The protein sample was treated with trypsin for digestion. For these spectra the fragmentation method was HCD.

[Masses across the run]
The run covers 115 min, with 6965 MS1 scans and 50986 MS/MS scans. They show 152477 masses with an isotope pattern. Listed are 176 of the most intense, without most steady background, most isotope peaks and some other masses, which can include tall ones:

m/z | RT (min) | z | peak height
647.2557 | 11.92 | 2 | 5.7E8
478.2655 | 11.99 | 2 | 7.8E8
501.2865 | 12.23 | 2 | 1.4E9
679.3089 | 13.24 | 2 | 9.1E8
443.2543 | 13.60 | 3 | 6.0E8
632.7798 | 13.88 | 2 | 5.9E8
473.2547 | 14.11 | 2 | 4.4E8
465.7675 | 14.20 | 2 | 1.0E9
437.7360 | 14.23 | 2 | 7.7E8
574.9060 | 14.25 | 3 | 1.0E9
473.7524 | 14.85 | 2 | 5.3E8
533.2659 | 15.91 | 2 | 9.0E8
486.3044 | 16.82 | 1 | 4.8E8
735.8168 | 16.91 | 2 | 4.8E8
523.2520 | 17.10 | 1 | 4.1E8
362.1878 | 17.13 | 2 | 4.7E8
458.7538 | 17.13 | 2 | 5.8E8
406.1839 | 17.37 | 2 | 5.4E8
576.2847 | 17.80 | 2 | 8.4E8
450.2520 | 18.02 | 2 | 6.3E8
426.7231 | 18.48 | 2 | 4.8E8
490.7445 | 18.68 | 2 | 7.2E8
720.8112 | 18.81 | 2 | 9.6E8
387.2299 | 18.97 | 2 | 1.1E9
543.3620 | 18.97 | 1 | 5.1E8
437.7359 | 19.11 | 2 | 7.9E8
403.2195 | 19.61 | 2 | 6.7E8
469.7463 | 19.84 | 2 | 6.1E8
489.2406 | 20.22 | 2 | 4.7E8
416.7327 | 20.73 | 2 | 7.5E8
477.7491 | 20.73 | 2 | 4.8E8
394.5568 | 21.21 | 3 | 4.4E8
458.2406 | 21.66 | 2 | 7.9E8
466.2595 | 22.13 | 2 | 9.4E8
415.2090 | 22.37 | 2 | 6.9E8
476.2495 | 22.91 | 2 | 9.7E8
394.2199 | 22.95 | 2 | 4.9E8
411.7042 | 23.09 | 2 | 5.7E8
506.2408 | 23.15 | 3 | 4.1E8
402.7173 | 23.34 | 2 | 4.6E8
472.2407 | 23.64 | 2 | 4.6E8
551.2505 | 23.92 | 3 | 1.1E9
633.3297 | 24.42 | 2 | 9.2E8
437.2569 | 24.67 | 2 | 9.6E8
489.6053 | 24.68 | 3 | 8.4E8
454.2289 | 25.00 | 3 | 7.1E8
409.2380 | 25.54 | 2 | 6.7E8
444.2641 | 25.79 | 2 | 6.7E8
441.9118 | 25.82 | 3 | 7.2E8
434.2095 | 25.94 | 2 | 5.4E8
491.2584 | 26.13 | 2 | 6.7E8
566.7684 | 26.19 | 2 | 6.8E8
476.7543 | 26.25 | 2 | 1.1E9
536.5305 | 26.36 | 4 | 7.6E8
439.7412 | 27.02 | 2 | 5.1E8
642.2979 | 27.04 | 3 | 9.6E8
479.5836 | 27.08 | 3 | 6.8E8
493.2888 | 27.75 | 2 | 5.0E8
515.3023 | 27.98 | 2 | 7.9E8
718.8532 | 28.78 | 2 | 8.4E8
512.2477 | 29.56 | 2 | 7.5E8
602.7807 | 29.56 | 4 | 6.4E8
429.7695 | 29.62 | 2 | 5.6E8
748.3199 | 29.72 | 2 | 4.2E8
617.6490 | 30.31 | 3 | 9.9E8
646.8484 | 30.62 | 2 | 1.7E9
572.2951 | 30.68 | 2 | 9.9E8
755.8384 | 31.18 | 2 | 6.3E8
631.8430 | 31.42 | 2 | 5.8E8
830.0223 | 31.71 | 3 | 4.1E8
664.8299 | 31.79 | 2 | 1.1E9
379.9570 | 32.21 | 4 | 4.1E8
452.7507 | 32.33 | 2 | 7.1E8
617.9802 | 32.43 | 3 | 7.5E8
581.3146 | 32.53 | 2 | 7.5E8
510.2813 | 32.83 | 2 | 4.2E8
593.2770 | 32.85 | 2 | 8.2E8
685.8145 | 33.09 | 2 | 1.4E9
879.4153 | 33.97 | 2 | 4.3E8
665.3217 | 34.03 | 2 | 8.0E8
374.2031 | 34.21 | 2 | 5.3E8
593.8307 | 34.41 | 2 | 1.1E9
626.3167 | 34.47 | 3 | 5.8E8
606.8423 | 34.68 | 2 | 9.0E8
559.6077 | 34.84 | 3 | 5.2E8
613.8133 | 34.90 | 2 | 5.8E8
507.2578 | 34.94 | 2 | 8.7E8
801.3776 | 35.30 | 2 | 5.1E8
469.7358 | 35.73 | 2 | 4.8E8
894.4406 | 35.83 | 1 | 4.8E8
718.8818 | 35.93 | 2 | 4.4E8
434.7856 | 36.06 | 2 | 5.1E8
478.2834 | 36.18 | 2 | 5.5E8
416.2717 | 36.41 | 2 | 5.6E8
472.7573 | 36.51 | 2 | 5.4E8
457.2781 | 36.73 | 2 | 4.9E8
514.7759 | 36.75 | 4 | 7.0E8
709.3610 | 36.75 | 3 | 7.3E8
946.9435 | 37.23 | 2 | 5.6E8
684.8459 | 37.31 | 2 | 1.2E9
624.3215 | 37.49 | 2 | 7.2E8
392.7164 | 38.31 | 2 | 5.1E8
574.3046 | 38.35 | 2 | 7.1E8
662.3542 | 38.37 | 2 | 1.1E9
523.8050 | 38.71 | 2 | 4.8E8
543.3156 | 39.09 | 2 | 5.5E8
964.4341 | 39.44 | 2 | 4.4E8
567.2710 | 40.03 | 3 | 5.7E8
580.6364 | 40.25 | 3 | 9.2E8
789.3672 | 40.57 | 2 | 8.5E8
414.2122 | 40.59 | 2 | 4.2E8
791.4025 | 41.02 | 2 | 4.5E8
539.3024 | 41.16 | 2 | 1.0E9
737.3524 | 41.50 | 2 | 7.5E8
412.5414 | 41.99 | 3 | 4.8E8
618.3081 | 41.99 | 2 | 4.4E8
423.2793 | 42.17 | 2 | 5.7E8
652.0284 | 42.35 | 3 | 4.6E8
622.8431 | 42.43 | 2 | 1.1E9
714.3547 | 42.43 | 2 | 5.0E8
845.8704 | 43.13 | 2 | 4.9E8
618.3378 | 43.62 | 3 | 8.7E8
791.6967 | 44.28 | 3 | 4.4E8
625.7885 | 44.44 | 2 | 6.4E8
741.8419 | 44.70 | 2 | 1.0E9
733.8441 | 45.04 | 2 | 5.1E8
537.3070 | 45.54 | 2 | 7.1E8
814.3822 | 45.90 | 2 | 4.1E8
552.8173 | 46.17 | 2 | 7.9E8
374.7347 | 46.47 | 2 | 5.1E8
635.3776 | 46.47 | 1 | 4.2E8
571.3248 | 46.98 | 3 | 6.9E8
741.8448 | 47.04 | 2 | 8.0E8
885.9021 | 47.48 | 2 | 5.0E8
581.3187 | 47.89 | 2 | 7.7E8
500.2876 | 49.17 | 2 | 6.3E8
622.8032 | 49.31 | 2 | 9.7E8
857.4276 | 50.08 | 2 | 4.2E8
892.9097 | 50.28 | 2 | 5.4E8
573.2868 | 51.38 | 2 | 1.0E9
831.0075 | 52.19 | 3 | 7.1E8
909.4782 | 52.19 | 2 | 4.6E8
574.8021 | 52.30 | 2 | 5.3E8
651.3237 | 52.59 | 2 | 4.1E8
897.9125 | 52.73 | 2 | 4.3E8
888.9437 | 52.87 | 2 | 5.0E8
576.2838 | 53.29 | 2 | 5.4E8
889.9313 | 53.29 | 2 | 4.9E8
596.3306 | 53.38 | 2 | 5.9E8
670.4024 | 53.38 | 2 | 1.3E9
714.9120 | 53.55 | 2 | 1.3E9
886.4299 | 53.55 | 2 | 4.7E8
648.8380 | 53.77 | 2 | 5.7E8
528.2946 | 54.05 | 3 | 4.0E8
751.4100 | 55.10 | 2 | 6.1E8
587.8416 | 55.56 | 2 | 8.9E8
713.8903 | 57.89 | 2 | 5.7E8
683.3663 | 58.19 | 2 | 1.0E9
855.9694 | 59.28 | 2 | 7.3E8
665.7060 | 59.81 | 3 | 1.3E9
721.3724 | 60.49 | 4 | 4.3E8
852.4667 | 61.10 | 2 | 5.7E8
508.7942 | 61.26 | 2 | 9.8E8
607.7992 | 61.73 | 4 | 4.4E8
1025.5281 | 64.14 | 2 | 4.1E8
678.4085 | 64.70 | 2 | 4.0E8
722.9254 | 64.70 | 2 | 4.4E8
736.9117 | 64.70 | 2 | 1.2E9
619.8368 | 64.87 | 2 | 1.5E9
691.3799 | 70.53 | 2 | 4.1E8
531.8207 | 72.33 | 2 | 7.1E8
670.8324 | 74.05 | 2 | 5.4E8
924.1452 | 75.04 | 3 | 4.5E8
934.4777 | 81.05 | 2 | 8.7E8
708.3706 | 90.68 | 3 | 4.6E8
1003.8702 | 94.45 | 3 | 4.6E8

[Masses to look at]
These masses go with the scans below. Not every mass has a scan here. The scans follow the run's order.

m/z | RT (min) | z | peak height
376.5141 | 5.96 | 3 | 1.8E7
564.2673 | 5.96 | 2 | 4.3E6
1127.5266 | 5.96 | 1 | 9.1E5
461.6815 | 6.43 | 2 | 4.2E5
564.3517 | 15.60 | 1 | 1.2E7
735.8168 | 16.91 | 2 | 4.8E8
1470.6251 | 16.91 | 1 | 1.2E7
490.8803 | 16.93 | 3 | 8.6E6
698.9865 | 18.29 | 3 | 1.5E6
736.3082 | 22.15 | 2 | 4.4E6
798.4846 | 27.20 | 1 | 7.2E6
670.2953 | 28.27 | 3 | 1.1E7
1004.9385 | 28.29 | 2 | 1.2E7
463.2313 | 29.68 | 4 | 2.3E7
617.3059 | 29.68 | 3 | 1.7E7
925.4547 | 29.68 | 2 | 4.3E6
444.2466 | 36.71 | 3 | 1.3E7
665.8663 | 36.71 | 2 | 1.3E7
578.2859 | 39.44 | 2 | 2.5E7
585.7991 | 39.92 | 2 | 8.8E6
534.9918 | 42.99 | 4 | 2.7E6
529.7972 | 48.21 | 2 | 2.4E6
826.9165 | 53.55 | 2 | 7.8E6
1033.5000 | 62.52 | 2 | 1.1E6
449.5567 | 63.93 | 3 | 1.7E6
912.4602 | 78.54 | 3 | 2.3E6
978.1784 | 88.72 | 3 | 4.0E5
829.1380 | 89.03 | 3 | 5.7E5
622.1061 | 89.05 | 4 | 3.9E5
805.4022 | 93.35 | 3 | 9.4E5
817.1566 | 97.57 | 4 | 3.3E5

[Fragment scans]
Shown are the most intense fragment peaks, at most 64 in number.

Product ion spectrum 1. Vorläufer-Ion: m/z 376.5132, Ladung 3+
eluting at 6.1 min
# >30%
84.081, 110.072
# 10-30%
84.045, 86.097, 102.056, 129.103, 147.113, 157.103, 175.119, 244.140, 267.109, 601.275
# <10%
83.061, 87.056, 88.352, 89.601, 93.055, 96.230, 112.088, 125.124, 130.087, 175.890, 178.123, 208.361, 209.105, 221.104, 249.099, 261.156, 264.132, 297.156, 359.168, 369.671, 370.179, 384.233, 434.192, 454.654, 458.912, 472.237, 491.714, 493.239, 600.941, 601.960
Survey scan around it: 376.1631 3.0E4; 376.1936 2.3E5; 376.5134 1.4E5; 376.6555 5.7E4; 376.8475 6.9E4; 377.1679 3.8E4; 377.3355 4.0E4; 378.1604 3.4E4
Potential peptides: {"RSPMEHENK": "99%"}
Fragment ions:
84.05	imm E-H2O
84.08	imm K-NH3
87.06	imm N
102.06	imm E
110.07	imm H
112.09	imm R-NH3
129.10	y1-H2O+
130.09	y1-NH3+
147.11	y1+
244.14	b2+
261.16	y2+
264.13	y4++
369.67	b6++
434.19	b7++
472.24	b4+
601.28	b5+

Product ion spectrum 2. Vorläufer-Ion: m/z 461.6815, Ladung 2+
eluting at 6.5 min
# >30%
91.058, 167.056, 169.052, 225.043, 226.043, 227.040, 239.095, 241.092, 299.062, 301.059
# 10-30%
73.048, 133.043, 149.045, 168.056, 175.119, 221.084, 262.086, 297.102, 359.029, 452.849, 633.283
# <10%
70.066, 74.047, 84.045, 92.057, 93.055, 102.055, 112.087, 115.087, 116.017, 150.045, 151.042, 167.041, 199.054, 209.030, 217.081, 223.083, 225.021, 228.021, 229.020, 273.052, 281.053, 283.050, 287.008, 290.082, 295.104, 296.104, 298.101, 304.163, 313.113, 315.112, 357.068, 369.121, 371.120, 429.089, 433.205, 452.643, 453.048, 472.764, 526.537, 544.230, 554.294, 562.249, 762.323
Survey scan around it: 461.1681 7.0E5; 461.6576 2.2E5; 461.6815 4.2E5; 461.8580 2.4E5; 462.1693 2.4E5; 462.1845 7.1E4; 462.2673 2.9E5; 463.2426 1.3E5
Potential peptides: {"C[Carbamidomethyl]EAEEER": "90%"}
Fragment ions:
84.05	imm E-H2O
102.06	imm E
112.09	imm R-NH3
133.04	a1+
175.12	y1+
262.09	a2+
290.08	b2+
304.16	y2+
433.21	y3+
544.23	y4-H2O+
562.25	y4+
633.28	y5+
762.32	y6+

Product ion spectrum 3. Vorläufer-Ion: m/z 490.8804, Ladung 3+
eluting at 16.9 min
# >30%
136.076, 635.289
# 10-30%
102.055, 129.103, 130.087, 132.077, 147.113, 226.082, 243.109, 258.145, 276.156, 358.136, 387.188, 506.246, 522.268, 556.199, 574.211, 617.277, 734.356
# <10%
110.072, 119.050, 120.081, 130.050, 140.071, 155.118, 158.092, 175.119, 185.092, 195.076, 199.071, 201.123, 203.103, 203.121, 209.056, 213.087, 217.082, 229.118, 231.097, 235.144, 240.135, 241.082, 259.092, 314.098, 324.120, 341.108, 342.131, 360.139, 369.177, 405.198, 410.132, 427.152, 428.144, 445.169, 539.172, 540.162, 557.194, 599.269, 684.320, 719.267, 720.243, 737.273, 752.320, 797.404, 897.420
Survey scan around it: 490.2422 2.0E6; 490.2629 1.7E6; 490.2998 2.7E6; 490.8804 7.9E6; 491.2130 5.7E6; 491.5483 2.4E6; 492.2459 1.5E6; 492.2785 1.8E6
Potential peptides: {"NQDSEYVETEEK": "99%"}
Fragment ions:
102.06	imm E
129.10	y1-H2O+
130.09	y1-NH3+
136.08	imm Y
147.11	y1+
199.07	internal SE-H2O
201.12	internal VE-CO
203.10	y3++
213.09	internal ET-H2O
217.08	internal SE
226.08	b2-NH3+
229.12	internal VE
231.10	internal ET
241.08	internal EE-H2O
243.11	b2+
258.15	y2-H2O+
259.09	internal EE
276.16	y2+
341.11	b3-NH3+
342.13	internal ETE-H2O
358.14	b3+
360.14	internal ETE
387.19	y3-H2O+
405.20	y3+
428.14	b4-NH3+
445.17	b4+
506.25	y4+
556.20	b5-H2O+
574.21	b5+
617.28	y5-H2O+
635.29	y5+
719.27	b6-H2O+
720.24	b6-NH3+
734.36	y6+
737.27	b6+
897.42	y7+

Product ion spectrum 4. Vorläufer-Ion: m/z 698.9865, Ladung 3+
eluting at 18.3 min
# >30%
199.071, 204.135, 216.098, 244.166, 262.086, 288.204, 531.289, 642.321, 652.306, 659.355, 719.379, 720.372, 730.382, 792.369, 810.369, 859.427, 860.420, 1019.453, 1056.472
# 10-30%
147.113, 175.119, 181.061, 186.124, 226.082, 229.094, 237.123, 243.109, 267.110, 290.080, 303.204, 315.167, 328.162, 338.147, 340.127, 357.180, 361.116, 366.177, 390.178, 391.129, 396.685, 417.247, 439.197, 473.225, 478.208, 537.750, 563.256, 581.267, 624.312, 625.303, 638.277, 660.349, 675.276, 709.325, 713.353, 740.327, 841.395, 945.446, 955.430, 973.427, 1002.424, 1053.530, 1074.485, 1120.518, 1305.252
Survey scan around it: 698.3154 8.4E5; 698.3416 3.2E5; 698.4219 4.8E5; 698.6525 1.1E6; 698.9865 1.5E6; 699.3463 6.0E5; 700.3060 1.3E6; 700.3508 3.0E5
Potential peptides: {"SQVEHAGTYTC[Carbamidomethyl]EAQNNVGK selected as M+2": "99%"}
Fragment ions:
147.11	y1+
186.12	y2-H2O+
199.07	b2-NH3+
204.14	y2+
216.10	b2+
229.09	internal NN
243.11	internal QN
262.09	internal TC[Carbamidomethyl]
267.11	internal EH
290.08	internal C[Carbamidomethyl]E
303.20	y3+
315.17	b3+
328.16	internal NNV
338.15	internal EHA
357.18	y7-NH3++
361.12	internal C[Carbamidomethyl]EA
366.18	internal VEH
391.13	internal TC[Carbamidomethyl]E
396.69	b8-H2O++
417.25	y4+
531.29	y5+
537.75	b10++
563.26	b5-H2O+
581.27	b5+
624.31	a6+
642.32	y6-NH3+
652.31	b6+
659.36	y6+
709.33	b7+
713.35	y7-NH3+
730.38	y7+
792.37	b8-H2O+
810.37	b8+
859.43	y8+
945.45	a9+
955.43	b9-H2O+
973.43	b9+
1002.42	y9-NH3+
1019.45	y9+
1056.47	b10-H2O+
1074.49	b10+
1120.52	y10+

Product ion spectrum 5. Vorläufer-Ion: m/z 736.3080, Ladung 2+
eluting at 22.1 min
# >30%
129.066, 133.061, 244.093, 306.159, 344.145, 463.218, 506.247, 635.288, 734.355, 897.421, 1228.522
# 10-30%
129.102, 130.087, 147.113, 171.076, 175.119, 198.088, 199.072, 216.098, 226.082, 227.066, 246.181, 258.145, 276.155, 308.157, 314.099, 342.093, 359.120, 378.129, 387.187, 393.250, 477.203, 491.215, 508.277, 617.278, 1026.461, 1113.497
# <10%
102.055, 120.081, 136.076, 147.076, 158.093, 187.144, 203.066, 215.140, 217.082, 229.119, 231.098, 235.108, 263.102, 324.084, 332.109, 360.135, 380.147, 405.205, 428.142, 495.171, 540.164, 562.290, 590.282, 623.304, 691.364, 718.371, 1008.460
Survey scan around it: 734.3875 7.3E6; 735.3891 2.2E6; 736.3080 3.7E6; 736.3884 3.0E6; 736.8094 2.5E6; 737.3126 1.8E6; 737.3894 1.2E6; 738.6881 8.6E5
Against scan 3, the neutral mass is about 0.98 Da heavier. Recurring here: scan 3's y1+, y2+, y4+, y5+, y6+ and y7+. Moved by the same mass: scan 3's b2+ to 244.09, b3+ to 359.12.
Potential peptides: {"N[Deamidated]QDSEYVETEEK": "80%", "NQ[Deamidated]DSEYVETEEK": "15%"}
The doubt is over which residue is modified.
Fragment ions (top candidate):
102.06	imm E
129.10	y1-H2O+
130.09	y1-NH3+
136.08	imm Y
147.11	y1+
199.07	internal SE-H2O
203.07	internal DS
216.10	a2+
217.08	internal SE
226.08	b2-H2O+
227.07	b2-NH3+
229.12	internal VE
231.10	internal ET
244.09	b2+
258.15	y2-H2O+
276.16	y2+
314.10	internal DSE-H2O
332.11	internal DSE
342.09	b3-NH3+
359.12	b3+
380.15	internal SEY
387.19	y3-H2O+
428.14	b4-H2O+
495.17	internal DSEY
506.25	y4+
617.28	y5-H2O+
635.29	y5+
734.36	y6+
897.42	y7+
1008.46	y8-H2O+
1026.46	y8+
1113.50	y9+
1228.52	y10+

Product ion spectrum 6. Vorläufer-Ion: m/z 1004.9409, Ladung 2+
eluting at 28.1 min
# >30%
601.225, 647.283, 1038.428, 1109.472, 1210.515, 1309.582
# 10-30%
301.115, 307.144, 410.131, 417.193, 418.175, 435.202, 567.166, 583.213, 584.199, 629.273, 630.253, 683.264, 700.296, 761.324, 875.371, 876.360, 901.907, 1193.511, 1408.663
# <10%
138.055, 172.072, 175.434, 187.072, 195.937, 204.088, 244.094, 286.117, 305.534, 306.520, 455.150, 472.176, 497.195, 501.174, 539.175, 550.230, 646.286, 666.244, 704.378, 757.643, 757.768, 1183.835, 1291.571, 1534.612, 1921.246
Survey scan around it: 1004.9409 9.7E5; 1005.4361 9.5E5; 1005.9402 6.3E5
Potential peptides: {"DANGNEVVTAYNNPDQC[Carbamidomethyl]K": "99%"}
Fragment ions:
172.07	internal NG
187.07	b2+
244.09	internal NE
286.12	internal NGN
301.12	b3+
307.14	y2+
417.19	y3-H2O+
418.18	y3-NH3+
435.20	y3+
455.15	b5-NH3+
472.18	b5+
501.17	internal PDQC[Carbamidomethyl]
550.23	y4+
583.21	b6-H2O+
584.20	b6-NH3+
601.23	b6+
629.27	y5-H2O+
630.25	y5-NH3+
646.29	y11-H2O++
647.28	y5+
683.26	b7-NH3+
700.30	b7+
761.32	y6+
875.37	y7+
1038.43	y8+
1109.47	y9+
1210.52	y10+
1291.57	y11-H2O+
1309.58	y11+
1408.66	y12+

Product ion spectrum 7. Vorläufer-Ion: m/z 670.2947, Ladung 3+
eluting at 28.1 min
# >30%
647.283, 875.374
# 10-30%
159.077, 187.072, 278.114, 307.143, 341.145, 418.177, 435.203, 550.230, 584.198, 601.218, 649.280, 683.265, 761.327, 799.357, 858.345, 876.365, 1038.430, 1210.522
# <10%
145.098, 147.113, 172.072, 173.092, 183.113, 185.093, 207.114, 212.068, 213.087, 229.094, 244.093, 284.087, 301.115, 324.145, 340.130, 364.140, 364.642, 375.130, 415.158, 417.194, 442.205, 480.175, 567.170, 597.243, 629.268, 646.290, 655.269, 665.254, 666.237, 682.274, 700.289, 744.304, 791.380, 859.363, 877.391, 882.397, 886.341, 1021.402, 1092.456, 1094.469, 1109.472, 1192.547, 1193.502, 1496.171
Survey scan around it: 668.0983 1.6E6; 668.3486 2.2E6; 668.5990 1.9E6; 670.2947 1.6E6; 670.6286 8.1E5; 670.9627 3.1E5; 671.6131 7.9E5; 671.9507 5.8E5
The same neutral mass as scan 6, at another charge and at about the same time. Shared peaks include scan 6's y3+, y4+, y5+, y6+, y7+, y8+, y9+ and y10+.
Potential peptides: {"DANGNEVVTAYNNPDQC[Carbamidomethyl]K": "99%"}
Fragment ions:
145.10	internal TA-CO
147.11	y1+
159.08	a2+
172.07	internal NG
173.09	internal TA
185.09	internal PD-CO
187.07	b2+
213.09	internal PD
229.09	internal NN
244.09	internal NE
278.11	internal YN
284.09	b3-NH3+
301.12	b3+
307.14	y2+
324.15	y5++
340.13	b4-H2O+
341.15	internal PDQ
415.16	internal NGNE
417.19	y3-H2O+
418.18	y3-NH3+
435.20	y3+
550.23	y4+
584.20	b6-NH3+
597.24	y10-NH3++
601.22	b6+
629.27	y5-H2O+
646.29	y11-H2O++
647.28	y5+
682.27	b7-H2O+
683.27	b7-NH3+
700.29	b7+
744.30	y6-NH3+
761.33	y6+
799.36	b8+
858.35	y7-NH3+
875.37	y7+
882.40	b9-H2O+
1021.40	y8-NH3+
1038.43	y8+
1092.46	y9-NH3+
1109.47	y9+
1193.50	y10-NH3+
1210.52	y10+

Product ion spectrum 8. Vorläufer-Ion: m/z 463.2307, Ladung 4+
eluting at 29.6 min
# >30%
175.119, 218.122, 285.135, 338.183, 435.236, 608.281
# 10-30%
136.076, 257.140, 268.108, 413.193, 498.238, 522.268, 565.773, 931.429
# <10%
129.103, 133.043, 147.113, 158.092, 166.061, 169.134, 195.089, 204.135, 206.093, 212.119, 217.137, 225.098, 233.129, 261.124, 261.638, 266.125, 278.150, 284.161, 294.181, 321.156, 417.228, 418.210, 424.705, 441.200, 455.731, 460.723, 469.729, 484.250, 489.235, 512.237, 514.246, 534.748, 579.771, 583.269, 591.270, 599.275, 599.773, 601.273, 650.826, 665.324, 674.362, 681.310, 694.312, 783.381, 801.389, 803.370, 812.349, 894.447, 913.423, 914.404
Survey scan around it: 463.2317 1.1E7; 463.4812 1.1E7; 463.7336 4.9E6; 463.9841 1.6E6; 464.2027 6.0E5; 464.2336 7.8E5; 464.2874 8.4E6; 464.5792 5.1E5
Potential peptides: {"FHQTSLSHGYGLSPYR": "99%"}
Fragment ions:
136.08	imm Y
158.09	y1-NH3+
175.12	y1+
195.09	internal HG
218.12	y3++
225.10	internal SH
233.13	internal PY-CO
257.14	a2+
261.12	internal PY
261.64	y4++
266.13	internal HQ
285.14	b2+
321.16	y2-NH3+
338.18	y2+
413.19	b3+
417.23	y3-H2O+
418.21	y3-NH3+
435.24	y3+
460.72	b8-H2O++
469.73	b8++
489.24	b9-H2O++
498.24	b9++
514.25	b4+
522.27	y4+
579.77	b10++
599.28	b11-H2O++
599.77	b11-NH3++
601.27	b5+
608.28	b11++
674.36	y6-H2O+
801.39	b7+
894.45	y8-H2O+

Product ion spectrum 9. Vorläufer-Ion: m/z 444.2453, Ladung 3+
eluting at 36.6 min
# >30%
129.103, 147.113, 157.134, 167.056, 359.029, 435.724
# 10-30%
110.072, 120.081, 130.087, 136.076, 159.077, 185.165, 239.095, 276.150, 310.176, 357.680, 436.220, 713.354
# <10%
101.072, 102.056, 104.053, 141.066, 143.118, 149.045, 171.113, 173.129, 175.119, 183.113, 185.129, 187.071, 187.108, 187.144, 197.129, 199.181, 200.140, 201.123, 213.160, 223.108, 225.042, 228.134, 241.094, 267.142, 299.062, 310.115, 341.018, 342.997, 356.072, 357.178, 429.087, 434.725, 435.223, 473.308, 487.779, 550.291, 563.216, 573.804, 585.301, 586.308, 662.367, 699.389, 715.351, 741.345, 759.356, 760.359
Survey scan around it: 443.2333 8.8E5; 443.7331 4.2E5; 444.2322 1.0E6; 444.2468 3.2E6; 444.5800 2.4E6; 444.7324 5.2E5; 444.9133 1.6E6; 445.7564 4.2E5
Potential peptides: {"AIGDHAGHVGLGVK": "65%"}
Fragment ions:
110.07	imm H
129.10	y1-H2O+
130.09	y1-NH3+
147.11	y1+
157.13	a2+
185.13	b2+
228.13	internal GLG
310.12	internal GDH
357.18	b4+
473.31	y5+
487.78	y10++
573.80	y12++
741.35	b8-H2O+
759.36	b8+

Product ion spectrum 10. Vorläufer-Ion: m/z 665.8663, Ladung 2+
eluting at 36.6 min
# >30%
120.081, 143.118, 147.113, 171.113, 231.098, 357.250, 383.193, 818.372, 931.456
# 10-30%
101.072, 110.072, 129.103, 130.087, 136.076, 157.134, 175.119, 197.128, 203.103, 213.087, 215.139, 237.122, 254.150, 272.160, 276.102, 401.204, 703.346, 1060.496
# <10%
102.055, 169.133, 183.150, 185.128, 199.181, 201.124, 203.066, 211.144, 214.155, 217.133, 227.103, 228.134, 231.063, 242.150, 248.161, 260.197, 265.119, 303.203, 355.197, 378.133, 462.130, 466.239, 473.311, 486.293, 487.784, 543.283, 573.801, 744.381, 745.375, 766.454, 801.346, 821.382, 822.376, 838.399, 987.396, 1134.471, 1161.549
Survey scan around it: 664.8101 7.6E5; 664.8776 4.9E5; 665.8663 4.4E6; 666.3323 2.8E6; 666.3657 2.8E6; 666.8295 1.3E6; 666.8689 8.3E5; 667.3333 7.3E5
Potential peptides: {"AIGDHAGHVGLGVK": "85%"}
Fragment ions:
110.07	imm H
129.10	y1-H2O+
130.09	y1-NH3+
147.11	y1+
157.13	a2+
185.13	b2+
214.16	a3+
242.15	b3+
303.20	y3+
473.31	y5+
487.78	y10++
543.28	b12++
573.80	y12++
766.45	y8+

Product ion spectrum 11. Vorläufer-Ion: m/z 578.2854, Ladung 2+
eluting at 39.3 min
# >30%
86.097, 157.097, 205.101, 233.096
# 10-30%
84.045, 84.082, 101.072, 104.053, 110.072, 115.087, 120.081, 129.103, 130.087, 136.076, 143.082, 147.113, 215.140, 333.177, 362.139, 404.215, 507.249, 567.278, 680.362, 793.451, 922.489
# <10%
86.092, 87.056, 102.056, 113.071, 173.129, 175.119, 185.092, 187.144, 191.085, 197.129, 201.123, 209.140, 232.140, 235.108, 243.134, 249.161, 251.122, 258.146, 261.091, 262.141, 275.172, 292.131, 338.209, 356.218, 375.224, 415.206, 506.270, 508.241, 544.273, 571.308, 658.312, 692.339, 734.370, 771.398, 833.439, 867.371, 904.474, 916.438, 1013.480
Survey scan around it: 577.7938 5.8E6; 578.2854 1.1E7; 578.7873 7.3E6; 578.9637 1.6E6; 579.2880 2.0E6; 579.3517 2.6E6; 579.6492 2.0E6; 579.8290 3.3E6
Potential peptides: {"AAPSHWMLDK": "99%"}
Fragment ions:
84.08	imm K-NH3
86.10	imm L/I
104.05	imm M
110.07	imm H
115.09	a2+
129.10	y1-H2O+
130.09	y1-NH3+
143.08	b2+
147.11	y1+
262.14	y2+
375.22	y3+
415.21	y6++
506.27	y4+
507.25	y8++
692.34	y5+
916.44	y7+
1013.48	y8+

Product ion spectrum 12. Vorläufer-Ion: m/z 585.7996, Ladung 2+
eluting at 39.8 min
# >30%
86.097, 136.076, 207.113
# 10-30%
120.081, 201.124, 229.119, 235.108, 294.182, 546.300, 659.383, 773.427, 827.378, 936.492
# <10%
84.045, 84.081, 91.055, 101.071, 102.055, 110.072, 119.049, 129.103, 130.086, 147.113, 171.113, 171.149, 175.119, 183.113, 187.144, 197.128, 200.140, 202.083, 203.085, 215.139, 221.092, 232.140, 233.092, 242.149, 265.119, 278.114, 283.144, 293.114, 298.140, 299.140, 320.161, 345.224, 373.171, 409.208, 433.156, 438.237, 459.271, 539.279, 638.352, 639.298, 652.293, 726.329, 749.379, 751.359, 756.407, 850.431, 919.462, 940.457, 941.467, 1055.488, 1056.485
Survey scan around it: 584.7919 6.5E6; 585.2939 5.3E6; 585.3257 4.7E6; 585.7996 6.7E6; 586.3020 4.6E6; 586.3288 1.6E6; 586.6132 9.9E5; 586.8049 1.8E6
Potential peptides: {"AYYNLSNIGR": "99%"}
Fragment ions:
86.10	imm L/I
136.08	imm Y
171.11	internal IG
175.12	y1+
183.11	internal LS-H2O
201.12	internal LS
202.08	internal SN
207.11	a2+
232.14	y2+
235.11	b2+
278.11	internal YN
345.22	y3+
459.27	y4+
546.30	y5+
659.38	y6+
756.41	y7-NH3+
773.43	y7+
919.46	y8-NH3+
936.49	y8+

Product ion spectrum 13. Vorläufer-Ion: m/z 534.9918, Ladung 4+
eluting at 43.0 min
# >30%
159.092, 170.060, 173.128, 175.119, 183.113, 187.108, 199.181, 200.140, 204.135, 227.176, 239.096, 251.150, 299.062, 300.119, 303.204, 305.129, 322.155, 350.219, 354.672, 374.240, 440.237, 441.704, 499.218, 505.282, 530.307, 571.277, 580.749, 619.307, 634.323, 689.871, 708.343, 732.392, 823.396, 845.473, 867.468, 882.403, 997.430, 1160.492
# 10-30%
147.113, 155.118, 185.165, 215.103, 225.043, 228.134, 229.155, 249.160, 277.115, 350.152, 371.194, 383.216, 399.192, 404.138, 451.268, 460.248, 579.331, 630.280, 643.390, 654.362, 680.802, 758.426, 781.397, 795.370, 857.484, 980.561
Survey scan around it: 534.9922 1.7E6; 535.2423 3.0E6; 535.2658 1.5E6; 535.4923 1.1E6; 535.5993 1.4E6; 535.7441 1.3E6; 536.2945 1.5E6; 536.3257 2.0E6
Potential peptides: {"WYIC[Carbamidomethyl]GPTVYDSSHMGHAR": "99%"}
Fragment ions:
159.09	imm W
175.12	y1+
322.16	a2+
350.15	b2+
354.67	y6++
383.22	y3+
440.24	y4+
441.70	y8++
499.22	y9++
571.28	y5+
580.75	y10++
630.28	y11++
680.80	y12++
708.34	y6+
795.37	y7+
882.40	y8+
997.43	y9+
1160.49	y10+
Further peaks fit a co-eluting peptide: IHVTQEDFEMAVGK, charge 3, m/z 535.27; its peaks: y1+ 147.11, y2+ 204.14, b2+ 251.15, y3+ 303.20, b3+ 350.22, y4+ 374.24, b4+ 451.27, y5+ 505.28, y6+ 634.32, y7+ 781.40, b7+ 823.40

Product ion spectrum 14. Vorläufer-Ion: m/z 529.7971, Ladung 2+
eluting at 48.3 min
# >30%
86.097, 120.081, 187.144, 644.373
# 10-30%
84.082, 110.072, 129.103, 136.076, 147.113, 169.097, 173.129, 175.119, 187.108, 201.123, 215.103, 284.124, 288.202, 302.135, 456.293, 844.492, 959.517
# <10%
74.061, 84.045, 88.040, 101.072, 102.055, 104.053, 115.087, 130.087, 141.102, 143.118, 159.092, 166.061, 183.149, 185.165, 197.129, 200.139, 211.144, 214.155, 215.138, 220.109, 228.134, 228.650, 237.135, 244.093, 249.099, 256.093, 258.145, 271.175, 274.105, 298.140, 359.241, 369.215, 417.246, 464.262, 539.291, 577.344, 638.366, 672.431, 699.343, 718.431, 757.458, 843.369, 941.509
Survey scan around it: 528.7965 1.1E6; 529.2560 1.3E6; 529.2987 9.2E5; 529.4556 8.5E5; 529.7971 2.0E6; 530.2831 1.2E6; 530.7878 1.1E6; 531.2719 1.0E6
Potential peptides: {"VDSLLNELR": "99%"}
Fragment ions:
84.05	imm E-H2O
86.10	imm L/I
88.04	imm D
102.06	imm E
173.13	internal SL-CO
175.12	y1+
187.11	a2+
200.14	internal LN-CO
201.12	internal SL
215.10	b2+
228.13	internal LN
244.09	internal NE
271.18	y2-NH3+
284.12	b3-H2O+
288.20	y2+
302.14	b3+
417.25	y3+
644.37	y5+
757.46	y6+
844.49	y7+
941.51	y8-H2O+
959.52	y8+

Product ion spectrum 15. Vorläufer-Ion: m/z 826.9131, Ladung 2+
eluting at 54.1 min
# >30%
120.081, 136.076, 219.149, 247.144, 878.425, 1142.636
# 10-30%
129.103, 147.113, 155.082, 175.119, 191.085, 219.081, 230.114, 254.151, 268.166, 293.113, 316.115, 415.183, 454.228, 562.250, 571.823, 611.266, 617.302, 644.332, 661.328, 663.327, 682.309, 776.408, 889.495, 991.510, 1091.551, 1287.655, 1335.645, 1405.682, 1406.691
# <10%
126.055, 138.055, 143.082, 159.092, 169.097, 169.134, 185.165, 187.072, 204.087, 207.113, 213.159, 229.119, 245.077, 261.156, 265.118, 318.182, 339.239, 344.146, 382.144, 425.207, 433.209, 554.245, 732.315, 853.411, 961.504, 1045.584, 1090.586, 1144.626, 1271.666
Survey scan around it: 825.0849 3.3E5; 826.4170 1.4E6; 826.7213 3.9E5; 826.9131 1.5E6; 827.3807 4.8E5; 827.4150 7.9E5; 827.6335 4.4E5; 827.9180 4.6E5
Potential peptides: {"SMYEPGVILGGC[Carbamidomethyl]TLR": "99%"}
Fragment ions:
136.08	imm Y
175.12	y1+
191.09	a2+
219.08	b2+
254.15	internal PGV
382.14	b3+
571.82	y11++
663.33	y6+
776.41	y7+
889.50	y8+
1045.58	y10+
1142.64	y11+
Further peaks fit a co-eluting peptide: FVADEVIPVAGEYDK, charge 2, m/z 826.42; its peaks: y1+ 147.11, b2+ 247.14, b3+ 318.18, y3+ 425.21, b4+ 433.21, y4+ 554.25, b5+ 562.25, y5+ 611.27, y6+ 682.31, y8+ 878.43, y9+ 991.51, y10+ 1090.59, y13+ 1405.68

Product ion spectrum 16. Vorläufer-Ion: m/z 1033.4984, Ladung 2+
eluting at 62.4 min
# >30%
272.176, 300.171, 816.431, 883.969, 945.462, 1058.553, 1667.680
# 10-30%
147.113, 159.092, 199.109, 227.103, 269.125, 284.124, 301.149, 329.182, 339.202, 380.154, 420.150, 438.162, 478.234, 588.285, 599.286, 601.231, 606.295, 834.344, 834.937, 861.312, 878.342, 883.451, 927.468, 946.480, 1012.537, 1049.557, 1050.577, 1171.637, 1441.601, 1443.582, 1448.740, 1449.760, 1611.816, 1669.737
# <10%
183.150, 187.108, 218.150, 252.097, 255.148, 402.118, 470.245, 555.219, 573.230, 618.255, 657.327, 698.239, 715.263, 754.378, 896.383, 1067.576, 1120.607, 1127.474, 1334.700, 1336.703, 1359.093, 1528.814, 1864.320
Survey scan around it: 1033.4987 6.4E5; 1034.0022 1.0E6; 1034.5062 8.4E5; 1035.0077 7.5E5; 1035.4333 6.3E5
Potential peptides: {"NGPEGYNYILEPIQMEAK": "99%"}
Fragment ions:
147.11	y1+
199.11	internal PE-CO
218.15	y2+
227.10	internal PE
252.10	b3-NH3+
269.13	b3+
284.12	internal GPE
329.18	y3-H2O+
339.20	internal PIQ
380.15	b4-H2O+
438.16	b5-NH3+
470.25	internal PIQM
478.23	y4+
588.29	y5-H2O+
599.29	internal PIQME
601.23	b6-NH3+
606.30	y5+
618.26	b6+
715.26	b7-NH3+
816.43	y7+
878.34	b8-NH3+
927.47	y8-H2O+
945.46	y8+
1058.55	y9+
1171.64	y10+
1334.70	y11+
1448.74	y12+
1611.82	y13+

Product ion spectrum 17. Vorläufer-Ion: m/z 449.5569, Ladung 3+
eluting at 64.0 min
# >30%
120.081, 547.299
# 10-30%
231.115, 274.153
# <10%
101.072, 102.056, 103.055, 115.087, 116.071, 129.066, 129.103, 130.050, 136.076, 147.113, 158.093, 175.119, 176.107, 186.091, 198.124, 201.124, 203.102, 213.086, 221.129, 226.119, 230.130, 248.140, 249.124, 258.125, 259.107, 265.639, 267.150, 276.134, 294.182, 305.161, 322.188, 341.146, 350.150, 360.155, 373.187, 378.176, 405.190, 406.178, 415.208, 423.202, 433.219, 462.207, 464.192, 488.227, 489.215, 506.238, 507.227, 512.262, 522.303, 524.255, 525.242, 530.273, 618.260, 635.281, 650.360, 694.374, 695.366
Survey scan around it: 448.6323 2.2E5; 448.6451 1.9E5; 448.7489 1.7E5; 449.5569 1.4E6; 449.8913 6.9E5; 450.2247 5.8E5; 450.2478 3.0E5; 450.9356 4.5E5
Potential peptides: {"QFFTEFPQFR": "99%"}
Fragment ions:
101.07	a1+
102.06	imm E
120.08	imm F
158.09	y1-NH3+
175.12	y1+
198.12	internal PQ-CO
221.13	internal FT-CO
226.12	internal PQ
231.12	internal FT-H2O
248.14	a2+
249.12	internal FT
258.13	b2-H2O+
259.11	b2-NH3+
265.64	y4-NH3++
274.15	y4++
276.13	b2+
305.16	y2-NH3+
322.19	y2+
373.19	internal FPQ
405.19	b3-H2O+
406.18	b3-NH3+
423.20	b3+
433.22	y3-NH3+
506.24	b4-H2O+
507.23	b4-NH3+
524.26	b4+
530.27	y4-NH3+
547.30	y4+
635.28	b5-H2O+
694.37	y5+

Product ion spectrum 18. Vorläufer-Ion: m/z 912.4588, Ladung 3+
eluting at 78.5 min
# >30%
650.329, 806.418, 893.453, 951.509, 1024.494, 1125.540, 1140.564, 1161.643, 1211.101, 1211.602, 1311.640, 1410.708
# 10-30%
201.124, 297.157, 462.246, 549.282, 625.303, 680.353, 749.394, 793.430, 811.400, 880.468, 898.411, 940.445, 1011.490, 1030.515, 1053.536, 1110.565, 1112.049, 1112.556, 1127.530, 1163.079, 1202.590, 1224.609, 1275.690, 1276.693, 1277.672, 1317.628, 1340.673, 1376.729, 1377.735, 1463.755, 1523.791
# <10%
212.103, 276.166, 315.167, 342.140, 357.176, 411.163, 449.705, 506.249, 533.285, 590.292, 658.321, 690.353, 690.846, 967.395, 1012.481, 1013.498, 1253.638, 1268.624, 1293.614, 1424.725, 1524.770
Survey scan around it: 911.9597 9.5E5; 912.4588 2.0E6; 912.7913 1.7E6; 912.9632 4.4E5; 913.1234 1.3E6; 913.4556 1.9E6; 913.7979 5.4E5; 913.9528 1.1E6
Potential peptides: {"LSNPTYGDLNHLVSVTMSGVTTC[Carbamidomethyl]LR": "99%"}
Fragment ions:
201.12	b2+
212.10	internal NP
297.16	b3-H2O+
315.17	b3+
549.28	y4+
650.33	y5+
658.32	b6-H2O+
749.39	y6+
806.42	y7+
893.45	y8+
1024.49	y9+
1030.52	y19++
1112.05	y20++
1112.56	y20++ iso1
1125.54	y10+
1202.59	y22-NH3++
1211.10	y22++
1211.60	y22++ iso1
1224.61	y11+
1311.64	y12+
1410.71	y13+
1424.73	b13+
1523.79	y14+
Further peaks fit a co-eluting peptide: LNEESISLESVMAEFK, charge 2, m/z 913.45; its peaks: b3+ 357.18, y5+ 625.30, y7+ 811.40, y8+ 940.45, y9+ 1053.54, y10+ 1140.56, y11+ 1253.64, y12+ 1340.67

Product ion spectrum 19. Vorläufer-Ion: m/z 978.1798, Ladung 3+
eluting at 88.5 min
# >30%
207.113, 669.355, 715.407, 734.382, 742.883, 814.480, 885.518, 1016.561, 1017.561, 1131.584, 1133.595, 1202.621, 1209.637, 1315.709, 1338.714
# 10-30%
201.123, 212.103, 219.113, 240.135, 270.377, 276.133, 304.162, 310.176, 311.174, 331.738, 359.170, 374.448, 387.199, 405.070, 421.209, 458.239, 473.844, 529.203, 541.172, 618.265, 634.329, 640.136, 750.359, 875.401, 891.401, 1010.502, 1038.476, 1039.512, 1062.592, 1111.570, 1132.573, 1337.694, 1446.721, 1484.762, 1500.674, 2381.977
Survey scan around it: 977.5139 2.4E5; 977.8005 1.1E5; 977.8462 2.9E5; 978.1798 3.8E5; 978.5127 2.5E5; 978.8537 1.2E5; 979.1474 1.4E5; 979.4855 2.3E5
Potential peptides: unknown

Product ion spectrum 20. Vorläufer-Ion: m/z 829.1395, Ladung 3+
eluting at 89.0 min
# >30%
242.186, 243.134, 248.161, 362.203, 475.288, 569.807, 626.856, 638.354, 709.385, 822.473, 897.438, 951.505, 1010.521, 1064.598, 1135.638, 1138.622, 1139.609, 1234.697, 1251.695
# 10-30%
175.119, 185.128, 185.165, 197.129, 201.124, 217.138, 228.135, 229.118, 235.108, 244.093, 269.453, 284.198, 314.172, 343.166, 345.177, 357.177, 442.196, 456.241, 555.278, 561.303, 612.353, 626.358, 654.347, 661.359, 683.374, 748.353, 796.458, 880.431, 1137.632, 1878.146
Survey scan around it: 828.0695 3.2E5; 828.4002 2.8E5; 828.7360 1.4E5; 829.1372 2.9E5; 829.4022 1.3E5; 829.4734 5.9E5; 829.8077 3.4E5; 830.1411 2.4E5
Potential peptides: {"LKPTNELVENLVAIELAYINTK": "99%"}
Fragment ions:
185.13	internal AI
201.12	internal VE-CO
228.14	internal NL
229.12	internal VE
235.11	internal AY
242.19	b2+
243.13	internal EL
244.09	internal NE
248.16	y2+
284.20	internal LVA
314.17	internal AIE
345.18	y3-NH3+
357.18	internal NEL
362.20	y3+
442.20	internal PTNE
475.29	y4+
555.28	internal PTNEL
561.30	b10-NH3++
569.81	b10++
626.36	b11++
626.86	b11++ iso1
638.35	y5+
654.35	internal PTNELV
683.37	b6+
709.39	y6+
796.46	b7+
822.47	y7+
951.51	y8+
1064.60	y9+
1135.64	y10+
1138.62	b10+
1234.70	y11+
1251.70	b11+

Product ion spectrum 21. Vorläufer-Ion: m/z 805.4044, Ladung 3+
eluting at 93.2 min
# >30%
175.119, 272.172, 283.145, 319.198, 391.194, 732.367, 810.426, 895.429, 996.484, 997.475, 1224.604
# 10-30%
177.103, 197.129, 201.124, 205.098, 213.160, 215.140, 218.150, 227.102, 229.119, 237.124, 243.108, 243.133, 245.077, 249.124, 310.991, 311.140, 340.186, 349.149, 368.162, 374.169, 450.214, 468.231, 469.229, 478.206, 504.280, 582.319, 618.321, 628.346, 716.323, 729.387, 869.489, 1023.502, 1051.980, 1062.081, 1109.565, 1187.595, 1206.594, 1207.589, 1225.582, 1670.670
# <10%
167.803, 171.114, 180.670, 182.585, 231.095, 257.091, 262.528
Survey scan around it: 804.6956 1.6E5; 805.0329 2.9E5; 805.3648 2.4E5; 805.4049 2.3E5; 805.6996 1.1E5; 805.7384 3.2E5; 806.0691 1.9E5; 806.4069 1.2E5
Potential peptides: {"GFGSFPELEILDLTYNNLSER": "99%"}
Fragment ions:
175.12	y1+
177.10	a2+
205.10	b2+
340.19	internal PEL
349.15	b4+
374.17	y3-NH3+
391.19	y3+
469.23	internal PELE
478.21	b5-H2O+
504.28	y4+
582.32	internal PELEI
618.32	y5+
732.37	y6+
895.43	y7+
996.48	y8+
1109.57	y9+
1206.59	y10-H2O+
1207.59	y10-H2O+ iso1
1224.60	y10+

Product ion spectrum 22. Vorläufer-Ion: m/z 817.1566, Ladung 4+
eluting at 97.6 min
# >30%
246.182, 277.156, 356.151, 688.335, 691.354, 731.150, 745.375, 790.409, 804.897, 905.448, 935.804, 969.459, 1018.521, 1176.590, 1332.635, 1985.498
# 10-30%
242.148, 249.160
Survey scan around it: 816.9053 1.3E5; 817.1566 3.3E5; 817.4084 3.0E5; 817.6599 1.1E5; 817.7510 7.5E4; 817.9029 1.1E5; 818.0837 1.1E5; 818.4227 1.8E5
Potential peptides: {"LQGVLTMVNEELDDVLYYEHNQMANVVK selected as M+1": "60%"}
Fragment ions:
242.15	b2+
246.18	y2+
804.90	y13++
969.46	y16++
1332.64	y11+

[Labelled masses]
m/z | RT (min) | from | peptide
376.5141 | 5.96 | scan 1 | RSPMEHENK
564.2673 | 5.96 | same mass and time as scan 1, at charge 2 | RSPMEHENK
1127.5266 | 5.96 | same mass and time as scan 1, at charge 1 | RSPMEHENK
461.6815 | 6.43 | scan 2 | C[Carbamidomethyl]EAEEER
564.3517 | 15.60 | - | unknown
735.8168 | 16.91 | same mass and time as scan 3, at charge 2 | NQDSEYVETEEK
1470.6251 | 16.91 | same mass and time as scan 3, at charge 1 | NQDSEYVETEEK
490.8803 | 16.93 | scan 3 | NQDSEYVETEEK
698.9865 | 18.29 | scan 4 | SQVEHAGTYTC[Carbamidomethyl]EAQNNVGK selected as M+2
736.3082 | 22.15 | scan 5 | N[Deamidated]QDSEYVETEEK (site uncertain)
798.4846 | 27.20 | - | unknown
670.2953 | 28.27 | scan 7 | DANGNEVVTAYNNPDQC[Carbamidomethyl]K
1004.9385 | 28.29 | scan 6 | DANGNEVVTAYNNPDQC[Carbamidomethyl]K
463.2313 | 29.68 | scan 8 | FHQTSLSHGYGLSPYR
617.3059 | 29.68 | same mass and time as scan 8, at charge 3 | FHQTSLSHGYGLSPYR
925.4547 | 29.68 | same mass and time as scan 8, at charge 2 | FHQTSLSHGYGLSPYR
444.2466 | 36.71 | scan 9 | AIGDHAGHVGLGVK (uncertain)
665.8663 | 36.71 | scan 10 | AIGDHAGHVGLGVK
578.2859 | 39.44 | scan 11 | AAPSHWMLDK
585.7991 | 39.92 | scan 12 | AYYNLSNIGR
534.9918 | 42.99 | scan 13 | WYIC[Carbamidomethyl]GPTVYDSSHMGHAR
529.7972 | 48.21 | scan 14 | VDSLLNELR
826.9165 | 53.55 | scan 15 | SMYEPGVILGGC[Carbamidomethyl]TLR
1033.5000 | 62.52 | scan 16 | NGPEGYNYILEPIQMEAK
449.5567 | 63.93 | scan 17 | QFFTEFPQFR
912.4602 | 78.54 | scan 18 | LSNPTYGDLNHLVSVTMSGVTTC[Carbamidomethyl]LR
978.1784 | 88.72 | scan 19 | unknown
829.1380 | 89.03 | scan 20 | LKPTNELVENLVAIELAYINTK
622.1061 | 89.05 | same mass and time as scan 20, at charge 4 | LKPTNELVENLVAIELAYINTK
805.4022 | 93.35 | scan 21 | GFGSFPELEILDLTYNNLSER
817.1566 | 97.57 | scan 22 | LQGVLTMVNEELDDVLYYEHNQMANVVK selected as M+1 (uncertain)